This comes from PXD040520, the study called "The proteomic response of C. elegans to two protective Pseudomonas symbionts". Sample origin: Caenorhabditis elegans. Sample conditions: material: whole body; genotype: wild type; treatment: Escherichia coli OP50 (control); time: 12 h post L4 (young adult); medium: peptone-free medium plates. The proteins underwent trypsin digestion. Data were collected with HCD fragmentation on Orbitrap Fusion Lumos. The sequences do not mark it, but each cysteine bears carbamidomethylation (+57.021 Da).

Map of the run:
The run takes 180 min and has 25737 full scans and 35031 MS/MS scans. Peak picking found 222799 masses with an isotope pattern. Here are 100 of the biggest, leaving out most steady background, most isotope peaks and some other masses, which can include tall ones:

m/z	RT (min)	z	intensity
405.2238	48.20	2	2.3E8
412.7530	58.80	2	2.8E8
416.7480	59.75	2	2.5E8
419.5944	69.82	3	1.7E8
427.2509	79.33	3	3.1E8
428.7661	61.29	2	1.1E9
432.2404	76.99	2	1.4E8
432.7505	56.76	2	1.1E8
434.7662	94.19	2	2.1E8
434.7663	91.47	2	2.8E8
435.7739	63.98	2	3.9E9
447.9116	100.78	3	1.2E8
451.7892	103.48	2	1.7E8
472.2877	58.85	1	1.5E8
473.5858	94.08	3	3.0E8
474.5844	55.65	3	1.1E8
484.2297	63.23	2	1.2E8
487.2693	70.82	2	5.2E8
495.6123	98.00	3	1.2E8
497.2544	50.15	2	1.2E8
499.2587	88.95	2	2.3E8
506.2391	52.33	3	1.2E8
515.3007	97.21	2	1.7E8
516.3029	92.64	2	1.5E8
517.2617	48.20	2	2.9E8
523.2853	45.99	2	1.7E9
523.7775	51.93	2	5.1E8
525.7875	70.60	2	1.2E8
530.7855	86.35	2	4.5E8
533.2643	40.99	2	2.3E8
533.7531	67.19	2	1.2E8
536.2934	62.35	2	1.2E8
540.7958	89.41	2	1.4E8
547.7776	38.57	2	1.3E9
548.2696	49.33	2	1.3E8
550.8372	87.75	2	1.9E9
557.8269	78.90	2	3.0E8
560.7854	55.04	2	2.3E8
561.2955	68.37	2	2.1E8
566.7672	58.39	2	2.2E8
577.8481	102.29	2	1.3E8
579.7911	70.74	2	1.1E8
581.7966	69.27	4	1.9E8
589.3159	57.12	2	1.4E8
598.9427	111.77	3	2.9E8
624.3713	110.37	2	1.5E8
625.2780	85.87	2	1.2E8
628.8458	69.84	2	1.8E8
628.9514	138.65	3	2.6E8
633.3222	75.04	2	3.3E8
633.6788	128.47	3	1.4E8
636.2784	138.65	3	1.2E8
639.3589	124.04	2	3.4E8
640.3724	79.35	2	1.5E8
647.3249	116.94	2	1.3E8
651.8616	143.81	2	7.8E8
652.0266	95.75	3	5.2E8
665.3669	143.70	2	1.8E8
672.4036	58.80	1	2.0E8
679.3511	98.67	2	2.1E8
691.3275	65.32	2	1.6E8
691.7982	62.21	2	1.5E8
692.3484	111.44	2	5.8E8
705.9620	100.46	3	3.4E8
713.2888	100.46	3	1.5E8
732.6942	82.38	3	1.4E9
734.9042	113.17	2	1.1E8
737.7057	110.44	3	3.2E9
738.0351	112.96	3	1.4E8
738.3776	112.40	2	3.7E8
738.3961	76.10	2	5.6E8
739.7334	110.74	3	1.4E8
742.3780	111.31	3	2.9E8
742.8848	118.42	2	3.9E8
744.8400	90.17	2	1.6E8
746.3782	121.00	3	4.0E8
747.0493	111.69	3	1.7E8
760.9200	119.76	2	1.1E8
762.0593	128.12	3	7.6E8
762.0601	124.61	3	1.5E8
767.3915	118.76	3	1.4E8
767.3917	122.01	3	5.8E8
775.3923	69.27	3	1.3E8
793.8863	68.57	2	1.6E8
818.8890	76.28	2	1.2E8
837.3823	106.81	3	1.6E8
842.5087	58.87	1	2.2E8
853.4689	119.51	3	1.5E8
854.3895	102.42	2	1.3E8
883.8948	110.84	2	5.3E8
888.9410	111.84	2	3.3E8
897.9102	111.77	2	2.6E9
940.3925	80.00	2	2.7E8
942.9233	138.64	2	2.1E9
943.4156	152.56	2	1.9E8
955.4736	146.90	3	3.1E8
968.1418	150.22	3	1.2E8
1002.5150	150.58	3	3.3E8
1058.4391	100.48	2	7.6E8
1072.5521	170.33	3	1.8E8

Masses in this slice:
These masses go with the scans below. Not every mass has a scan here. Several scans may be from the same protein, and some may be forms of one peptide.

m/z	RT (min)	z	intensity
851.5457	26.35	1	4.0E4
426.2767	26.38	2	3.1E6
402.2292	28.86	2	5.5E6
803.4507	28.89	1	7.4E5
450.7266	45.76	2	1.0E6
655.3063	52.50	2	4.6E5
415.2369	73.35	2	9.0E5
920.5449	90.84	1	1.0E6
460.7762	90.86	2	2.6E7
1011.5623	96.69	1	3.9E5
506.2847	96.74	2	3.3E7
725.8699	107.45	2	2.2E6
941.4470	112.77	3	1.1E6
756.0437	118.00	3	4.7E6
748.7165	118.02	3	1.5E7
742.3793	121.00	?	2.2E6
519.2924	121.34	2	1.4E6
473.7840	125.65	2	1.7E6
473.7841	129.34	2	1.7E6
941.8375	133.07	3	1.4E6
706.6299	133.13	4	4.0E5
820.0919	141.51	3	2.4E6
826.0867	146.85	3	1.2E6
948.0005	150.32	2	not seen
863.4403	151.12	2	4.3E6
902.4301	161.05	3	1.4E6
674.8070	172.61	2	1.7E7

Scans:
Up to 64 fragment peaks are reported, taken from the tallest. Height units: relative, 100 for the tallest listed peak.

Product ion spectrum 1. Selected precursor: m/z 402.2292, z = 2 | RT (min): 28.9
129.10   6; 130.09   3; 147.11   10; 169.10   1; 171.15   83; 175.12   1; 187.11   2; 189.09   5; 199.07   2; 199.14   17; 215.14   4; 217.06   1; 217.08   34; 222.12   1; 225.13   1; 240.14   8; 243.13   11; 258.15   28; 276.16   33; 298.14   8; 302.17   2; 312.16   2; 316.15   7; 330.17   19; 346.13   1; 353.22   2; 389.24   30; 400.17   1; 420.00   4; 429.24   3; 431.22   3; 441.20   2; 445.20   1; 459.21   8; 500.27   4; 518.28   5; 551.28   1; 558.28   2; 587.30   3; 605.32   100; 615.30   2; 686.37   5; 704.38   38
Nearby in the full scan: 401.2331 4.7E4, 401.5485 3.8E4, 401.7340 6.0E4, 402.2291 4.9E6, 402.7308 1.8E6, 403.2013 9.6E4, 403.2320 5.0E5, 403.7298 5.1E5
Leading candidate: VVSEIEK
Confidence in the match: firm
Source protein: Small ribosomal subunit protein eS7 (rps-7, Q23312)
Annotated peaks:
129.10,y1-18
130.09,y1-17
147.11,y1
169.10,int VS-18
171.15,a2
187.11,int VS
189.09,int SE-28
199.07,int SE-18
199.14,b2
215.14,int EI-28
217.08,int SE
225.13,int EI-18
243.13,int EI
258.15,y2-18
276.16,y2
298.14,int VSE-18
312.16,int SEI-18
316.15,int VSE
330.17,int SEI
389.24,y3
429.24,int VSEI
459.21,int SEIE
500.27,y4-18
518.28,y4
587.30,y5-18
605.32,y5
686.37,y6-18
704.38,y6

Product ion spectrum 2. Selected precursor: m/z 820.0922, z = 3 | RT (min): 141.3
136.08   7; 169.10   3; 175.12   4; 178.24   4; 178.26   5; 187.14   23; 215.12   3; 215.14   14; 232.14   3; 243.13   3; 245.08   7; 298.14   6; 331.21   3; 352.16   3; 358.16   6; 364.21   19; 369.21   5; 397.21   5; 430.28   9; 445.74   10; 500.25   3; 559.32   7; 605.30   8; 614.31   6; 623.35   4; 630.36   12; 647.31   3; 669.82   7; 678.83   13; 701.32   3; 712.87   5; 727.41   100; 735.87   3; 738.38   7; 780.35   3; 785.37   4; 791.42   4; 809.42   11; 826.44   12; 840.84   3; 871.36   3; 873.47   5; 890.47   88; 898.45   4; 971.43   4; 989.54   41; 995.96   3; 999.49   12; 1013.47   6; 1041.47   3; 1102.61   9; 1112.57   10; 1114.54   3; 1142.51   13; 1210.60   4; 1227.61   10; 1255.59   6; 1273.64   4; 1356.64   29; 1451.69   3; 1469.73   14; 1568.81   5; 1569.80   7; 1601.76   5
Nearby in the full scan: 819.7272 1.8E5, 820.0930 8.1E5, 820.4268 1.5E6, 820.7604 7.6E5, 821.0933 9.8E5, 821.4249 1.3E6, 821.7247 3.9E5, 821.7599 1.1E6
Leading candidate: TLTAVHDAW(+3.99)LDELVYPAEVVGR
Confidence in the match: good
Source protein: Small ribosomal subunit protein eS7 (rps-7, Q23312)
Annotated peaks:
136.08,Y immonium
169.10,int PA
175.12,y1
187.14,a2
215.14,b2
232.14,y2
243.13,int EL
245.08,int DE
298.14,int PAE
331.21,y3
352.16,int VHD
358.16,int LDE
364.21,y7(2+)
369.21,b4-18
430.28,y4
445.74,y8(2+)
500.25,b9(2+)
559.32,y5
605.30,b11-18(2+)
614.31,b11(2+)
623.35,b6
630.36,y6
669.82,b12-18(2+)
678.83,b12(2+)
727.41,y7
738.38,b7
791.42,b8-18
809.42,b8
890.47,y8
989.54,y9
999.49,b9
1102.61,y10
1112.57,b10
1227.61,b11
1356.64,b12
1469.73,b13
1568.81,b14
1569.80,b14 13C

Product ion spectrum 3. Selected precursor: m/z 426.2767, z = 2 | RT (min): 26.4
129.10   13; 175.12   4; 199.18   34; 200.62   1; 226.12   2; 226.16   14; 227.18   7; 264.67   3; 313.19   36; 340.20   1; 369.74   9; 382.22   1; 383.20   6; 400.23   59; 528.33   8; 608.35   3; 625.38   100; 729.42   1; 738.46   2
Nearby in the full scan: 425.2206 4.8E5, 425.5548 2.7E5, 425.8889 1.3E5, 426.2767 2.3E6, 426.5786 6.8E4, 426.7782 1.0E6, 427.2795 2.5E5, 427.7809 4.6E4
Leading candidate: ILPKPQR
Confidence in the match: firm
Source protein: Small ribosomal subunit protein eS7 (rps-7, Q23312)
Annotated peaks:
175.12,y1
199.18,a2
226.12,int PQ
226.16,int PK
227.18,b2
264.67,y4(2+)
313.19,y5(2+)
369.74,y6(2+)
382.22,y3-18
383.20,y3-17
400.23,y3
528.33,y4
608.35,y5-17
625.38,y5
738.46,y6

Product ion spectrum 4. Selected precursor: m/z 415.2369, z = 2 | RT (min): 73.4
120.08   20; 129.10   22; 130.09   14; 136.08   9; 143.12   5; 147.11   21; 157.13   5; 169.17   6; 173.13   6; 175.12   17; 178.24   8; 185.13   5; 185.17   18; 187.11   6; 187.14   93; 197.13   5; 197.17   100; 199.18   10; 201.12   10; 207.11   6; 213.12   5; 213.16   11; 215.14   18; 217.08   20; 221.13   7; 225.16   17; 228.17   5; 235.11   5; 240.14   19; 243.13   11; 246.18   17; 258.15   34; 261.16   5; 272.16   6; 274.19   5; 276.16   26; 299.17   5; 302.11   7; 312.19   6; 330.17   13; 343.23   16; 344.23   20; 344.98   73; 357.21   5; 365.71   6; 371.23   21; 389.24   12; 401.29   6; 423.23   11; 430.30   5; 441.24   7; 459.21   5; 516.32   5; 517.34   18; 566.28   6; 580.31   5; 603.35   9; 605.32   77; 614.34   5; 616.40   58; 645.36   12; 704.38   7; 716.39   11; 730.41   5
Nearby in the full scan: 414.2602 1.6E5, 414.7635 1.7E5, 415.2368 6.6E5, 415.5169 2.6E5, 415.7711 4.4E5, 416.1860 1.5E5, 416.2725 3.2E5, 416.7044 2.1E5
Against scan 1, the neutral mass is about 26.02 Da heavier. The peaks in common include that scan's y1, y2, y3, y5 and y6. Shifted by that mass: that scan's b2 to 225.16.
Leading candidate: (+26.02)-VVSEIEK
Confidence in the match: good
Source protein: Small ribosomal subunit protein eS7 (rps-7, Q23312)
Annotated peaks:
129.10,y1-18
130.09,y1-17
147.11,y1
197.17,a2
225.16,b2
258.15,y2-18
276.16,y2
312.19,b3
330.17,int SEI
371.23,y3-18
389.24,y3
423.23,b4-18
441.24,b4
459.21,int SEIE
605.32,y5
704.38,y6

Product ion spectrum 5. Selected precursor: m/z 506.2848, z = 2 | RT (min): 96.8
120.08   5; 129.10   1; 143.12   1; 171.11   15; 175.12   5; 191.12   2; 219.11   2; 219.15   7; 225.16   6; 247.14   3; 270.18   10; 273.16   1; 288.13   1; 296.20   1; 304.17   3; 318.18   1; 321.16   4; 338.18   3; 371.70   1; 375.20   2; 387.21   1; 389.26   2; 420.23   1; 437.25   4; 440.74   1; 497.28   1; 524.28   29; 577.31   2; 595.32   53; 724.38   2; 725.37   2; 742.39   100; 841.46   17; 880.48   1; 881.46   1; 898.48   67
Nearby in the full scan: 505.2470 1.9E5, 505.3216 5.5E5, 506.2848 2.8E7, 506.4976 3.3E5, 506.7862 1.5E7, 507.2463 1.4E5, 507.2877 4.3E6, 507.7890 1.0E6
Leading candidate: IGVFASVYR
Confidence in the match: firm
Source protein: Small ribosomal subunit protein eS7 (rps-7, Q23312)
Annotated peaks:
120.08,F immonium
143.12,a2
171.11,b2
175.12,y1
191.12,int FA-28
219.11,int FA
219.15,int VF-28
247.14,int VF
270.18,b3
304.17,int GVF
318.18,int VFA
321.16,y2-17
338.18,y2
371.70,y6(2+)
375.20,int GVFA
420.23,y3-17
437.25,y3
440.74,y8-18(2+)
497.28,p-18(2+)
524.28,y4
577.31,y5-18
595.32,y5
724.38,y6-18
725.37,y6-17
742.39,y6
841.46,y7
880.48,y8-18
898.48,y8

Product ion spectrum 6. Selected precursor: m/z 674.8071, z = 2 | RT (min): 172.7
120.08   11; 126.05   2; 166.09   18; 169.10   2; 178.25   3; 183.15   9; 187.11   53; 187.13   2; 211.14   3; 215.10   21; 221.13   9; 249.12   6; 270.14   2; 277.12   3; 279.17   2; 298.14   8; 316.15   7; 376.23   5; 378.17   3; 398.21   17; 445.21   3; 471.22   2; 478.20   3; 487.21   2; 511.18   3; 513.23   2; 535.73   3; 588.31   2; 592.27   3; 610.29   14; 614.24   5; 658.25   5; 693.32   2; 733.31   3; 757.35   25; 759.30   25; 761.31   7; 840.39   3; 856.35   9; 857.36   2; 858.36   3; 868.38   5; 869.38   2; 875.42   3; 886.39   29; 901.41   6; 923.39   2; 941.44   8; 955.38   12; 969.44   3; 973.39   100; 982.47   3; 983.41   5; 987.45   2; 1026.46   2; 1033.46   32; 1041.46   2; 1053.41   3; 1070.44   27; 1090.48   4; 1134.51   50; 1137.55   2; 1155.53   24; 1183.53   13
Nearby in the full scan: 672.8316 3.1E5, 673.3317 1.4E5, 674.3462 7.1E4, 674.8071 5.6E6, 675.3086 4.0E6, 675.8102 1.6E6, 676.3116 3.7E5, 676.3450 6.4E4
Leading candidate: DVTFEFPDPIF, carrying a sodium ion in place of a proton (+21.982 Da) at an undetermined site
Confidence in the match: good
Source protein: Small ribosomal subunit protein eS7 (rps-7, Q23312)
Annotated peaks:
120.08,F immonium
166.09,y1
183.15,int PI-28
187.11,a2
211.14,int PI
215.10,b2
221.13,int TF-28
249.12,int TF
277.12,int FE
279.17,y2
298.14,b3-18
316.15,b3
376.23,y3
378.17,int TFE
445.21,b4-18
511.18,int EFPD(+21.98)
513.23,y4
610.29,y5
757.35,y6
868.38,y7-18
886.39,y7
955.38,b8-18
973.39,b8
1033.46,y8
1070.44,b9
1134.51,y9
1155.53,a10
1183.53,b10

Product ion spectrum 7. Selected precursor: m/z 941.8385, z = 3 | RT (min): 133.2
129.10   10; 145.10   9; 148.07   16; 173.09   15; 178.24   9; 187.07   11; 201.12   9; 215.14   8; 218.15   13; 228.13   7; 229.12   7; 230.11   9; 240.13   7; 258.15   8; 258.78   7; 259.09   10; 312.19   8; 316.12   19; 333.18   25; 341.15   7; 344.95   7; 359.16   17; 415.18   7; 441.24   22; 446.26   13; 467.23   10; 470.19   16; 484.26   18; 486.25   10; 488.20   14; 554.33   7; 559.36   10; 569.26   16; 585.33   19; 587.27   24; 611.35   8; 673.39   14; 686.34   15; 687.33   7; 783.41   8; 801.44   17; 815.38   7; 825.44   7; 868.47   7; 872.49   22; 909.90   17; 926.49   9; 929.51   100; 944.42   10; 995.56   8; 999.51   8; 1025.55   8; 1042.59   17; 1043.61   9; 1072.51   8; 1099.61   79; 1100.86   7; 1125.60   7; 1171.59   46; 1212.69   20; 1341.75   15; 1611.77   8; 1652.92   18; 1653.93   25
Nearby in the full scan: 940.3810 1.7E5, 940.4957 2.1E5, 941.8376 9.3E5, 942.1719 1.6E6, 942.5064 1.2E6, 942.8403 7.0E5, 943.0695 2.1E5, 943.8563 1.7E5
Leading candidate: TAGEEVVEEKVPTLEIGIGAQNLIDAK
Confidence in the match: firm
Source protein: Eukaryotic translation initiation factor 2 subunit 2 (eif-2beta, Q21230)
Annotated peaks:
129.10,y1-18
145.10,a2
173.09,b2
187.07,int GE
201.12,y2-17
215.14,int TL
218.15,y2
228.13,int NL
230.11,b3
240.13,int EK-18
258.15,int EK
259.09,int EE
312.19,int PTL
316.12,int GEE
333.18,y3
341.15,b4-18
359.16,b4
415.18,int GEEV
441.24,int PTLE
446.26,y4
470.19,b5-18
488.20,b5
559.36,y5
569.26,b6-18
587.27,b6
611.35,int PTLEIG
673.39,y6
686.34,b7
801.44,y7
815.38,b8
872.49,y8
929.51,y9
944.42,b9
1025.55,y10-17
1042.59,y10
1072.51,b10
1099.61,y11
1171.59,b11
1212.69,y12
1341.75,y13
1652.92,y16
1653.93,y16 13C

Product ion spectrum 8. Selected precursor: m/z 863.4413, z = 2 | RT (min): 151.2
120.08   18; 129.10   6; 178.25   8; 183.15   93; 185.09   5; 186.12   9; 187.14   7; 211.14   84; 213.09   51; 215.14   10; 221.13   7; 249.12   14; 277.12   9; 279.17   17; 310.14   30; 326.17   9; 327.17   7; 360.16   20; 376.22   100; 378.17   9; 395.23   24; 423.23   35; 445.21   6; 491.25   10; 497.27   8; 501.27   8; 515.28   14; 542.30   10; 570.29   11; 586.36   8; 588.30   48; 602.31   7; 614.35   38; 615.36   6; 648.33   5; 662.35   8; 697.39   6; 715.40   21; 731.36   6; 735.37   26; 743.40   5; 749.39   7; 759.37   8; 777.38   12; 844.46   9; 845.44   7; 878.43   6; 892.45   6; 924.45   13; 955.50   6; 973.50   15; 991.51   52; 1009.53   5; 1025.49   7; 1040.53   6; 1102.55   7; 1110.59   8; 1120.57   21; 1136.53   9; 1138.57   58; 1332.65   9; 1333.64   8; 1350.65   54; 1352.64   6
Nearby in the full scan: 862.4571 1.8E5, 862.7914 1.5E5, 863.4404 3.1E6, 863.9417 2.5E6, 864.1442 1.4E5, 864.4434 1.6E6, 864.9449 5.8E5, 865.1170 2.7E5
Against scan 6, the neutral mass is about 377.27 Da heavier. The peaks in common include scan 6's y2 and y3. Shifted by that mass: scan 6's b8 to 1350.65 (b12 here).
Leading candidate: LTGKDVTFEFPDPIF
Confidence in the match: firm
Source protein: Small ribosomal subunit protein eS7 (rps-7, Q23312)
Annotated peaks:
120.08,F immonium
183.15,int PI-28
185.09,int PD-28
186.12,int GK
187.14,a2
211.14,int PI
213.09,int PD
215.14,b2
221.13,int TF-28
249.12,int TF
277.12,int FE
279.17,y2
310.14,int PDP
326.17,int DPI
360.16,int FPD
376.22,y3
378.17,int TFE
423.23,b8-17(2+)
491.25,y4
497.27,b5-18
515.28,b5
570.29,y5-18
586.36,a6
588.30,y5
614.35,b6
697.39,b7-18
715.40,b7
735.37,y6
844.46,b8-18
845.44,b8-17
973.50,b9-18
991.51,b9
1110.59,a10
1120.57,b10-18
1138.57,b10
1332.65,b12-18
1333.64,b12-17
1350.65,b12

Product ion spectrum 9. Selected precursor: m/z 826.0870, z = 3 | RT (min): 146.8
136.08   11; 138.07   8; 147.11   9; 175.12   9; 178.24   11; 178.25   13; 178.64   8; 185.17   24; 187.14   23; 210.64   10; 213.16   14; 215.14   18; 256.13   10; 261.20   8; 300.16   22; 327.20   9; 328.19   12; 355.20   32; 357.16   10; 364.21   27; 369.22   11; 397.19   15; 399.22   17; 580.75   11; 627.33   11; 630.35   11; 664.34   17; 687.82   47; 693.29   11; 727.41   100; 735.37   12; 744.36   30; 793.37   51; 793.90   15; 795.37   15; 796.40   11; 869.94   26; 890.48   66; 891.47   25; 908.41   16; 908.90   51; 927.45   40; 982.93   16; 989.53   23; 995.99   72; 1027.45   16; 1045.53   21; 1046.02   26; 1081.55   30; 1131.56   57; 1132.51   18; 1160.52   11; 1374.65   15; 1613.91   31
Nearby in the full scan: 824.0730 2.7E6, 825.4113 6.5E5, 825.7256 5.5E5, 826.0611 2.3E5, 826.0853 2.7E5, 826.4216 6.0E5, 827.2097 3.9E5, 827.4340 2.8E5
Against scan 2, this peptide measures about 17.98 Da heavier. The peaks in common include scan 2's b2, y1, y6, y7, y7(2+), y8 and y9. Moved by the same mass, divided by the ion's charge: that scan's b12 to 1374.65, b12(2+) to 687.82.
Leading candidate: TLTAVHDAWLDELVYPAEVVGR with a sodium ion in place of a proton (+21.982 Da) (unlocalised)
Confidence in the match: good
Source protein: Small ribosomal subunit protein eS7 (rps-7, Q23312)
Annotated peaks:
136.08,Y immonium
175.12,y1
185.17,int LV-28
187.14,a2
213.16,int LV
215.14,b2
300.16,int AEV
328.19,int EVV
355.20,y7-18(2+)
364.21,y7(2+)
369.22,b4-18
399.22,int AEVV
627.33,y11(2+)
630.35,y6
687.82,b12(2+)
727.41,y7
735.37,b13-18(2+)
744.36,b13(2+)
793.90,b14(2+)
869.94,y15(2+)
890.48,y8
927.45,y16(2+)
989.53,y9
995.99,y17(2+)
1045.53,y18(2+)
1131.56,y20(2+)
1374.65,b12

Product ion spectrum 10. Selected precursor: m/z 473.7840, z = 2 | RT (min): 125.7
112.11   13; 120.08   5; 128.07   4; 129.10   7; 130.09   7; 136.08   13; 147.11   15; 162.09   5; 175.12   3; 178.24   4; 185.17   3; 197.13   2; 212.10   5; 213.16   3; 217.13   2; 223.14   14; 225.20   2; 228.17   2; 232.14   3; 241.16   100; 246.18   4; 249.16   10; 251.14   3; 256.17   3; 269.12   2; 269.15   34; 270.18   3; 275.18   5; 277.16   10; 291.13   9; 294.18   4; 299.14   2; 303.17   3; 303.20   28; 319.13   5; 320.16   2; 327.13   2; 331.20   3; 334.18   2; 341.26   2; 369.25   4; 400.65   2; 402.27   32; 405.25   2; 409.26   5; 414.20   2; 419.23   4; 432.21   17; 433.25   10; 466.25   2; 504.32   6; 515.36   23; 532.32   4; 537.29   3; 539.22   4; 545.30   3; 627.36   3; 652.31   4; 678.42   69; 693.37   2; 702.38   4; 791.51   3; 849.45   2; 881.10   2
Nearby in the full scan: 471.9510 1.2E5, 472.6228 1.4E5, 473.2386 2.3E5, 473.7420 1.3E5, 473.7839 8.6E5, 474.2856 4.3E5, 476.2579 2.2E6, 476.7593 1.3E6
Leading candidate: (+26.02)-ELYIVGVK
Confidence in the match: good
Source protein: Small ribosomal subunit protein eS7 (rps-7, Q23312)
Annotated peaks:
128.07,a1
129.10,y1-18
130.09,y1-17
136.08,Y immonium
147.11,y1
185.17,int IV-28
213.16,int IV
228.17,y2-18
241.16,a2
246.18,y2
249.16,int LY-28
251.14,b2-18
256.17,int VGV
269.15,b2
270.18,int IVG
277.16,int LY
303.20,y3
331.20,y6-17(2+)
369.25,int IVGV
402.27,y4
414.20,b3-18
432.21,b3
433.25,int YIVG
515.36,y5
545.30,b4
678.42,y6

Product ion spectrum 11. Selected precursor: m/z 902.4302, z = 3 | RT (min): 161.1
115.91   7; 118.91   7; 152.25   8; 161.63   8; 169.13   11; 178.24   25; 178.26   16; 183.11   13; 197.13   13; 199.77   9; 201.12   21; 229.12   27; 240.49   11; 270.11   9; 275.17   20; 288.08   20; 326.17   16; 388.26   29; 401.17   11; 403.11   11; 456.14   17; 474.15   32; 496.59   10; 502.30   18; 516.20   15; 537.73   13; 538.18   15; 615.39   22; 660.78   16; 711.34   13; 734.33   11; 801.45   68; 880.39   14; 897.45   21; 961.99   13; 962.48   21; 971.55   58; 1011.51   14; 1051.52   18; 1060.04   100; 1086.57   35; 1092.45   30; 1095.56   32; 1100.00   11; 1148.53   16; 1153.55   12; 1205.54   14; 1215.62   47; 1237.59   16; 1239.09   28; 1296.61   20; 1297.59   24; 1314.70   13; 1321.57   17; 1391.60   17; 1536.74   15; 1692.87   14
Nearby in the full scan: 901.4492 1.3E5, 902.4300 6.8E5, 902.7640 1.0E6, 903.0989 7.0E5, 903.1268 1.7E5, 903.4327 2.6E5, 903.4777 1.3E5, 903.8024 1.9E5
Leading candidate: IDGDDAPVETGVEAVEDGLGELNLGAK with a sodium ion in place of a proton (+21.982 Da); the site is not settled
Confidence in the match: good
Source protein: Eukaryotic translation initiation factor 2 subunit 2 (eif-2beta, Q21230)
Annotated peaks:
169.13,int PV-28
197.13,int PV
201.12,a2
229.12,b2
275.17,y3
288.08,int DGD
326.17,int PVE
388.26,y4
401.17,b4
502.30,y5
516.20,b5
615.39,y6
801.45,y8
897.45,y18(2+)
971.55,y10
1011.51,y20(2+)
1051.52,y21-17(2+)
1060.04,y21(2+)
1086.57,y11
1095.56,y22(2+)
1215.62,y12
1239.09,y25(2+)
1296.61,y26(2+)
1314.70,y13
1391.60,b14
1536.74,y15
1692.87,y17

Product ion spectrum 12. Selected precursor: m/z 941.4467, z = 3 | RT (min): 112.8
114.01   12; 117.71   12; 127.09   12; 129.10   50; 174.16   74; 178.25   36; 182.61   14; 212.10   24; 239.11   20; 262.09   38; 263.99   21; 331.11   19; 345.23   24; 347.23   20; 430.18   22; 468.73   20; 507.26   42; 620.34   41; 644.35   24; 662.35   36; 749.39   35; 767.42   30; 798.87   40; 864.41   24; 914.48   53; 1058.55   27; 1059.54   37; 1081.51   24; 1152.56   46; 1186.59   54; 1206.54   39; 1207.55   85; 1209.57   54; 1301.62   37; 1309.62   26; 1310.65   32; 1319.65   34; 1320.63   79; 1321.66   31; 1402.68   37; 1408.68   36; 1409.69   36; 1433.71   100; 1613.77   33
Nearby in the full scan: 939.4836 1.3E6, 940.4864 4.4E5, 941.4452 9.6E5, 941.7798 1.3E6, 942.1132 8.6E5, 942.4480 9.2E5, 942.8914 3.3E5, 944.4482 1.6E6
Leading candidate: no peptide assigned

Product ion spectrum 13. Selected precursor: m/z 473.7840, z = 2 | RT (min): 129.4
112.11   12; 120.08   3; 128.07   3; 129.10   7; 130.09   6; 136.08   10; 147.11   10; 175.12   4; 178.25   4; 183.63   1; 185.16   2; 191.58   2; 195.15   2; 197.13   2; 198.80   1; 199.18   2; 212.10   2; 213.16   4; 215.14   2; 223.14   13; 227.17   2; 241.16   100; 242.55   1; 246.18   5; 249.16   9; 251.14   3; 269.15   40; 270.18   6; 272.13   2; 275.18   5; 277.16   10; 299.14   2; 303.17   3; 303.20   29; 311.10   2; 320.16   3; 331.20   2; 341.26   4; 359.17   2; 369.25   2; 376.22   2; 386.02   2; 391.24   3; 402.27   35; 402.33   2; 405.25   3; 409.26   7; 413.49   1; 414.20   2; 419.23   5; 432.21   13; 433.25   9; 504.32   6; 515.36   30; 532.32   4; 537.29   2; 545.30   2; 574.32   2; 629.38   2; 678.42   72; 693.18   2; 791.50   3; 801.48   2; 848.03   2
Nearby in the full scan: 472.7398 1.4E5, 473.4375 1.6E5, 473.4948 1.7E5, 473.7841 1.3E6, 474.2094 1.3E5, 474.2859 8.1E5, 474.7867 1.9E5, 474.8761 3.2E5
Same precursor as scan 10, but 4 min later. Shared peaks include that scan's b3, b4, y1, y2, y3, y4, y5 and y6.
Leading candidate: (+26.02)-ELYIVGVK
Confidence in the match: good
Source protein: Small ribosomal subunit protein eS7 (rps-7, Q23312)
Annotated peaks:
128.07,a1
129.10,y1-18
130.09,y1-17
136.08,Y immonium
147.11,y1
185.16,int IV-28
213.16,int IV
241.16,a2
246.18,y2
249.16,int LY-28
251.14,b2-18
269.15,b2
270.18,int IVG
277.16,int LY
303.20,y3
331.20,y6-17(2+)
369.25,int IVGV
376.22,int YIV
402.27,y4
414.20,b3-18
432.21,b3
433.25,int YIVG
515.36,y5
545.30,b4
678.42,y6
791.50,y7

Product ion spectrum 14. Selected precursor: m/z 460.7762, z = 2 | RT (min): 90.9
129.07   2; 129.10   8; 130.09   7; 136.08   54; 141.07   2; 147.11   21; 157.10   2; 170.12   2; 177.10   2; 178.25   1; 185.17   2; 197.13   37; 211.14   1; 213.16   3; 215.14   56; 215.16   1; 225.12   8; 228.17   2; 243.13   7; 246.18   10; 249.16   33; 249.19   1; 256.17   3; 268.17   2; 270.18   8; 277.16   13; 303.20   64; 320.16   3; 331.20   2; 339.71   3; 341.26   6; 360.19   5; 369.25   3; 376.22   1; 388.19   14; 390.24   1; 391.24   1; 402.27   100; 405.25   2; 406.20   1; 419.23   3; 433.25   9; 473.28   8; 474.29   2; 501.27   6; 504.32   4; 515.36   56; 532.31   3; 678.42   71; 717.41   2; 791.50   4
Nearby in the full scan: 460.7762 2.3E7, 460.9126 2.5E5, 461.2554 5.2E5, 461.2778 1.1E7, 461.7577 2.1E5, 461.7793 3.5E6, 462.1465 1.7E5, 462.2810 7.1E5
Against scan 10, the neutral mass is about 26.02 Da lighter. Recurring here: scan 10's y1, y2, y3, y4, y5 and y6. Moved by the same mass: scan 10's b2 to 243.13, b3 to 406.20.
Leading candidate: ELYIVGVK
Confidence in the match: firm
Source protein: Small ribosomal subunit protein eS7 (rps-7, Q23312)
Annotated peaks:
129.10,y1-18
130.09,y1-17
136.08,Y immonium
147.11,y1
157.10,int VG
185.17,int IV-28
213.16,int IV
215.14,a2
225.12,b2-18
228.17,y2-18
243.13,b2
246.18,y2
249.16,int LY-28
256.17,int VGV
270.18,int IVG
277.16,int LY
303.20,y3
331.20,y6-17(2+)
339.71,y6(2+)
369.25,int IVGV
376.22,int YIV
388.19,b3-18
402.27,y4
406.20,b3
433.25,int YIVG
501.27,b4-18
515.36,y5
678.42,y6
791.50,y7

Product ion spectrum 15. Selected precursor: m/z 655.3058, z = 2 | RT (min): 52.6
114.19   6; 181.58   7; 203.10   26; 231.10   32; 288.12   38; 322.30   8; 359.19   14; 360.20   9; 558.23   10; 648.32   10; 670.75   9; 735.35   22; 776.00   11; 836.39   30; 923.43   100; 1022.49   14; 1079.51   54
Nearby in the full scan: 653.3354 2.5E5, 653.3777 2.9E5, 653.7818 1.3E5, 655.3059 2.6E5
Leading candidate: TEGVSTSDVVCR
Confidence in the match: firm
Source protein: Putative choline-phosphate cytidylyltransferase (pcyt-1, P49583)
Annotated peaks:
203.10,a2
231.10,b2
288.12,b3
648.32,y5
735.35,y6
836.39,y7
923.43,y8
1022.49,y9
1079.51,y10

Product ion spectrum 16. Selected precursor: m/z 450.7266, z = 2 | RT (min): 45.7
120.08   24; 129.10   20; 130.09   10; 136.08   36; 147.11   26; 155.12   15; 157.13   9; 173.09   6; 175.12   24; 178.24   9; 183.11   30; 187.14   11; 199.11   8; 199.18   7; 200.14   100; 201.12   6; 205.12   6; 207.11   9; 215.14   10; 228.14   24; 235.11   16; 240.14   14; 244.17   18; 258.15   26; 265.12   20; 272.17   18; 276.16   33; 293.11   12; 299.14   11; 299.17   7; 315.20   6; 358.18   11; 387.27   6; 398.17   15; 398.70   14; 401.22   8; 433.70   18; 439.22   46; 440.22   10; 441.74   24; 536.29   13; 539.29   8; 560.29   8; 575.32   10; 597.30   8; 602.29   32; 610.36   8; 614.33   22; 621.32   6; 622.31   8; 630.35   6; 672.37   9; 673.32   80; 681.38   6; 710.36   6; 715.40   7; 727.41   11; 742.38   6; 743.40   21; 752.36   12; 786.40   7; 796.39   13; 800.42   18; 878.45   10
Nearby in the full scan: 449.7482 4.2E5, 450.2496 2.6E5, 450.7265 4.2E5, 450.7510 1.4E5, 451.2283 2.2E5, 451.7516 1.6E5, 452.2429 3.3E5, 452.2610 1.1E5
Leading candidate: NLAYYEK
Confidence in the match: firm
Source protein: NADH dehydrogenase [ubiquinone] 1 beta subcomplex subunit 5, mitochondrial (ndub-5, H2KYV1)
Annotated peaks:
129.10,y1-18
130.09,y1-17
136.08,Y immonium
147.11,y1
200.14,a2
207.11,int AY-28
228.14,b2
235.11,int AY
258.15,y2-18
265.12,int YE-28
276.16,y2
293.11,int YE
299.17,b3
398.17,int AYY
439.22,y3
602.29,y4
673.32,y5
786.40,y6

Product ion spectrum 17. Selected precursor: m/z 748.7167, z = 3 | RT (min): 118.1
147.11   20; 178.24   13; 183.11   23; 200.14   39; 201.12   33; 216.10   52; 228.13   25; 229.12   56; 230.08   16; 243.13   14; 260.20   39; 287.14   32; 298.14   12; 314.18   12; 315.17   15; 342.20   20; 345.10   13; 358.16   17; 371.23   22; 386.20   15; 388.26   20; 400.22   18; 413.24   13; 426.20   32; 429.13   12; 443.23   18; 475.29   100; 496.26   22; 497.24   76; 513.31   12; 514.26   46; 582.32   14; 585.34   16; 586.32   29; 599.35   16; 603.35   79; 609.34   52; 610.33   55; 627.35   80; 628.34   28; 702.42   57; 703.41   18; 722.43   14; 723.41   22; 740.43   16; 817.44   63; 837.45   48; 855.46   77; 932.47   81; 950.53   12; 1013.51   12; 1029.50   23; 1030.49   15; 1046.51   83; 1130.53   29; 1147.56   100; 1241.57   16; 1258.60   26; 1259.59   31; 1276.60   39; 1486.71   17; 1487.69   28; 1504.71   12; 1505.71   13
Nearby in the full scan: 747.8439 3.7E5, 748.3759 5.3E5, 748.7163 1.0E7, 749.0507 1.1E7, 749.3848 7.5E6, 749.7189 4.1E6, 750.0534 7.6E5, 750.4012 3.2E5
Leading candidate: QVSQALIDLETNDDVQSQLK
Confidence in the match: firm
Source protein: Small ribosomal subunit protein eS7 (rps-7, Q23312)
Annotated peaks:
147.11,y1
200.14,a2
201.12,int ID-28
216.10,int SQ
228.13,b2
229.12,int ID
230.08,int ND
243.13,int LE
260.20,y2
287.14,int SQA
298.14,b3-17
315.17,b3
342.20,int LID
345.10,int NDD
358.16,int DLE
371.23,y3-17
386.20,int VSQA
388.26,y3
400.22,y7-18(2+)
413.24,int ALID
426.20,b4-17
443.23,b4
475.29,y4
496.26,b5-18
497.24,b5-17
514.26,b5
585.34,y5-18
586.32,y5-17
599.35,a6
603.35,y5
609.34,b6-18
627.35,b6
702.42,y6
722.43,b7-18
723.41,b7-17
740.43,b7
817.44,y7
837.45,b8-18
855.46,b8
932.47,y8
950.53,b9-18
1029.50,y9-17
1046.51,y9
1130.53,y10-17
1147.56,y10
1258.60,y11-18
1259.59,y11-18 13C
1276.60,y11
1486.71,y13-18
1487.69,y13-17
1504.71,y13
1505.71,y13 13C

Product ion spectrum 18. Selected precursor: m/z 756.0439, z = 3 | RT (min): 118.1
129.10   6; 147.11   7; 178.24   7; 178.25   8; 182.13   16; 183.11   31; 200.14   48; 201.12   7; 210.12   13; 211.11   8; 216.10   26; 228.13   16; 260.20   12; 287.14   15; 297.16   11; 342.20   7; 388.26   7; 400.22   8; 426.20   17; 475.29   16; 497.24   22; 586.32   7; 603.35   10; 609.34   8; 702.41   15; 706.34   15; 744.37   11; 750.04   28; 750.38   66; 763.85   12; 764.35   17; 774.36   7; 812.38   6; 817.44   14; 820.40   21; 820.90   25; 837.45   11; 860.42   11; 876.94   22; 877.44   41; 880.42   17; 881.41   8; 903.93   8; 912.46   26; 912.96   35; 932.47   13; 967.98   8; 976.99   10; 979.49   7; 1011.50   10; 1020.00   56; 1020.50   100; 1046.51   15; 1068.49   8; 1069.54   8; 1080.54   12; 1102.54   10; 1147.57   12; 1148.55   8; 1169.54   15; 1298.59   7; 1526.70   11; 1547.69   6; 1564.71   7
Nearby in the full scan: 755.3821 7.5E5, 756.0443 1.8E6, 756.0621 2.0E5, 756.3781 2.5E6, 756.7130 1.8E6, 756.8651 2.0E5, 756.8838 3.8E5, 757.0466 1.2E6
Relative to scan 17, the neutral mass is about 21.98 Da heavier. Shared peaks include scan 17's y3, y4, y5, y6, y7, y8, y9 and y10. Moved by the same mass: scan 17's y11 to 1298.59, y13 to 1526.70.
Leading candidate: QVSQALIDLETNDDVQSQLK plus a sodium ion in place of a proton (+21.982 Da), site not determined
Confidence in the match: good
Source protein: Small ribosomal subunit protein eS7 (rps-7, Q23312)
Annotated peaks:
129.10,y1-18
147.11,y1
200.14,a2
210.12,b2-18
211.11,b2-17
216.10,int SQ
228.13,b2
260.20,y2
287.14,int SQA
297.16,b3-18
342.20,int LID
388.26,y3
400.22,y7-18(2+)
426.20,b4-17
475.29,y4
497.24,b5-17
586.32,y5-17
603.35,y5
609.34,b6-18
702.41,y6
706.34,y12(2+)
750.04,p-18(3+)
750.38,p-17(3+)
763.85,y13(2+)
764.35,y13(2+) 13C
817.44,y7
820.40,y14(2+)
820.90,y14(2+) 13C
837.45,b8-18
876.94,y15(2+)
877.44,y15(2+) 13C
903.93,y16-17(2+)
912.46,y16(2+)
912.96,y16(2+) 13C
932.47,y8
967.98,y17-17(2+)
1011.50,y18-17(2+)
1020.00,y18(2+)
1020.50,y18(2+) 13C
1046.51,y9
1069.54,y19(2+)
1102.54,b10-17
1147.57,y10
1298.59,y11
1526.70,y13
1547.69,b14-17
1564.71,b14

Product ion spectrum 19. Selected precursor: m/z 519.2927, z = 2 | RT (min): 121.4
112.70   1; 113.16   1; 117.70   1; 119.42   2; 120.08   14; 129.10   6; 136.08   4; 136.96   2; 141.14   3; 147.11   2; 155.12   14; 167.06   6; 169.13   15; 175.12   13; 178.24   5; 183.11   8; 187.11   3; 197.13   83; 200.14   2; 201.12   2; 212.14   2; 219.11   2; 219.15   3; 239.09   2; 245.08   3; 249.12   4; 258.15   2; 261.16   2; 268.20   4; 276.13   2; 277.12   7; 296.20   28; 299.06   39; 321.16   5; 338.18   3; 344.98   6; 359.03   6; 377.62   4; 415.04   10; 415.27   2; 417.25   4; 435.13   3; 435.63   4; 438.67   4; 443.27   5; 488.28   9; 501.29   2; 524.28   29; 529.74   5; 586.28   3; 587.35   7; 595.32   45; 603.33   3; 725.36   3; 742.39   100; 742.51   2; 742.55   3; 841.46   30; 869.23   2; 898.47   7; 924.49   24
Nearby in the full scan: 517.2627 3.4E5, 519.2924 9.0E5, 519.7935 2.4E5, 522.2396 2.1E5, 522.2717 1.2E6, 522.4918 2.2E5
Relative to scan 5, the neutral mass is about 26.02 Da heavier. The peaks in common include scan 5's y1, y2, y4, y5, y6, y7 and y8. Moved by the same mass: scan 5's b2 to 197.13, b3 to 296.20.
Leading candidate: (+26.02)-IGVFASVYR
Confidence in the match: good
Source protein: Small ribosomal subunit protein eS7 (rps-7, Q23312)
Annotated peaks:
120.08,F immonium
136.08,Y immonium
169.13,a2
175.12,y1
187.11,int SV
197.13,b2
219.11,int FA
268.20,a3
296.20,b3
321.16,y2-17
338.18,y2
415.27,a4
443.27,b4
524.28,y4
595.32,y5
725.36,y6-17
742.39,y6
841.46,y7
898.47,y8

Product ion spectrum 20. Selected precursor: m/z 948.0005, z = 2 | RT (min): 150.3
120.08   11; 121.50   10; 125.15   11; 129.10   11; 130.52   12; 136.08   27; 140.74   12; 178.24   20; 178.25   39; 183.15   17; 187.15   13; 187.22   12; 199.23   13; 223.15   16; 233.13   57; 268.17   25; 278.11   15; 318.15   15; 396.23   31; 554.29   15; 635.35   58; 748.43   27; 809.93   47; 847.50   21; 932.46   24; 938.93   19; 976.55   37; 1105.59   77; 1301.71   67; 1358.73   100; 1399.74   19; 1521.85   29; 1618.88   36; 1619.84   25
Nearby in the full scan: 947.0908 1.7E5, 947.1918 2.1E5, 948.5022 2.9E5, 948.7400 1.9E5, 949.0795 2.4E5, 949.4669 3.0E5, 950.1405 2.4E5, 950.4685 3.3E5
Leading candidate: YLPYGPVEEVLPYLSR
Confidence in the match: firm
Source protein: Proline dehydrogenase 1, mitochondrial (prdh-1, O45228)
Annotated peaks:
136.08,Y immonium
318.15,int PYG
635.35,y5
748.43,y6
809.93,y14(2+)
847.50,y7
976.55,y8
1105.59,y9
1301.71,y11
1358.73,y12

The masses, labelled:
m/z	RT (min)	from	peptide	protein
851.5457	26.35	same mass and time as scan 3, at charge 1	ILPKPQR	rps-7
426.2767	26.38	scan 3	ILPKPQR	rps-7
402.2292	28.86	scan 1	VVSEIEK	rps-7
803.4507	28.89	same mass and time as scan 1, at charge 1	VVSEIEK	rps-7
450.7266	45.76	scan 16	NLAYYEK	ndub-5
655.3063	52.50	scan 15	TEGVSTSDVVCR	pcyt-1
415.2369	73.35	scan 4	(+26.02)-VVSEIEK	rps-7
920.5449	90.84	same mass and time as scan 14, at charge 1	ELYIVGVK	rps-7
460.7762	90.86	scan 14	ELYIVGVK	rps-7
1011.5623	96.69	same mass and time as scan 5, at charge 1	IGVFASVYR	rps-7
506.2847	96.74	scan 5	IGVFASVYR	rps-7
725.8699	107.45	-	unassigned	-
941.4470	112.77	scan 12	unassigned	-
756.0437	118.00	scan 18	QVSQALIDLETNDDVQSQLK, carrying a sodium ion in place of a proton (+21.982 Da) at an undetermined site	rps-7
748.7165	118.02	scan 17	QVSQALIDLETNDDVQSQLK	rps-7
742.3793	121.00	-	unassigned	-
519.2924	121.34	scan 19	(+26.02)-IGVFASVYR	rps-7
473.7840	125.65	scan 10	(+26.02)-ELYIVGVK	rps-7
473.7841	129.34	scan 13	(+26.02)-ELYIVGVK	rps-7
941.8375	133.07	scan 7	TAGEEVVEEKVPTLEIGIGAQNLIDAK	eif-2beta
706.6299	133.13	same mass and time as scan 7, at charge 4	TAGEEVVEEKVPTLEIGIGAQNLIDAK	eif-2beta
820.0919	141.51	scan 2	TLTAVHDAW(+3.99)LDELVYPAEVVGR	rps-7
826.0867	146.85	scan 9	TLTAVHDAWLDELVYPAEVVGR, carrying a sodium ion in place of a proton (+21.982 Da) at an undetermined site	rps-7
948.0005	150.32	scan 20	YLPYGPVEEVLPYLSR	prdh-1
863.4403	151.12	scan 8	LTGKDVTFEFPDPIF	rps-7
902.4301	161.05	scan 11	IDGDDAPVETGVEAVEDGLGELNLGAK and a sodium ion in place of a proton (+21.982 Da), position not fixed by the fragments	eif-2beta
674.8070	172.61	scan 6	DVTFEFPDPIF + a sodium ion in place of a proton (+21.982 Da) (site open)	rps-7

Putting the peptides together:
- Scans 1, 2, 3, 4, 5, 6, 8, 9, 10, 13, 14, 17, 18 and 19: 8 peptides of Small ribosomal subunit protein eS7 (rps-7, Q23312). These scans cover residues 15-49, 99-105, 121-142, 170-178 and 180-194 of its 194 residues.
- Scans 7 and 11: 2 peptides of Eukaryotic translation initiation factor 2 subunit 2 (eif-2beta, Q21230). These scans cover residues 21-47 and 55-81 of its 250 residues.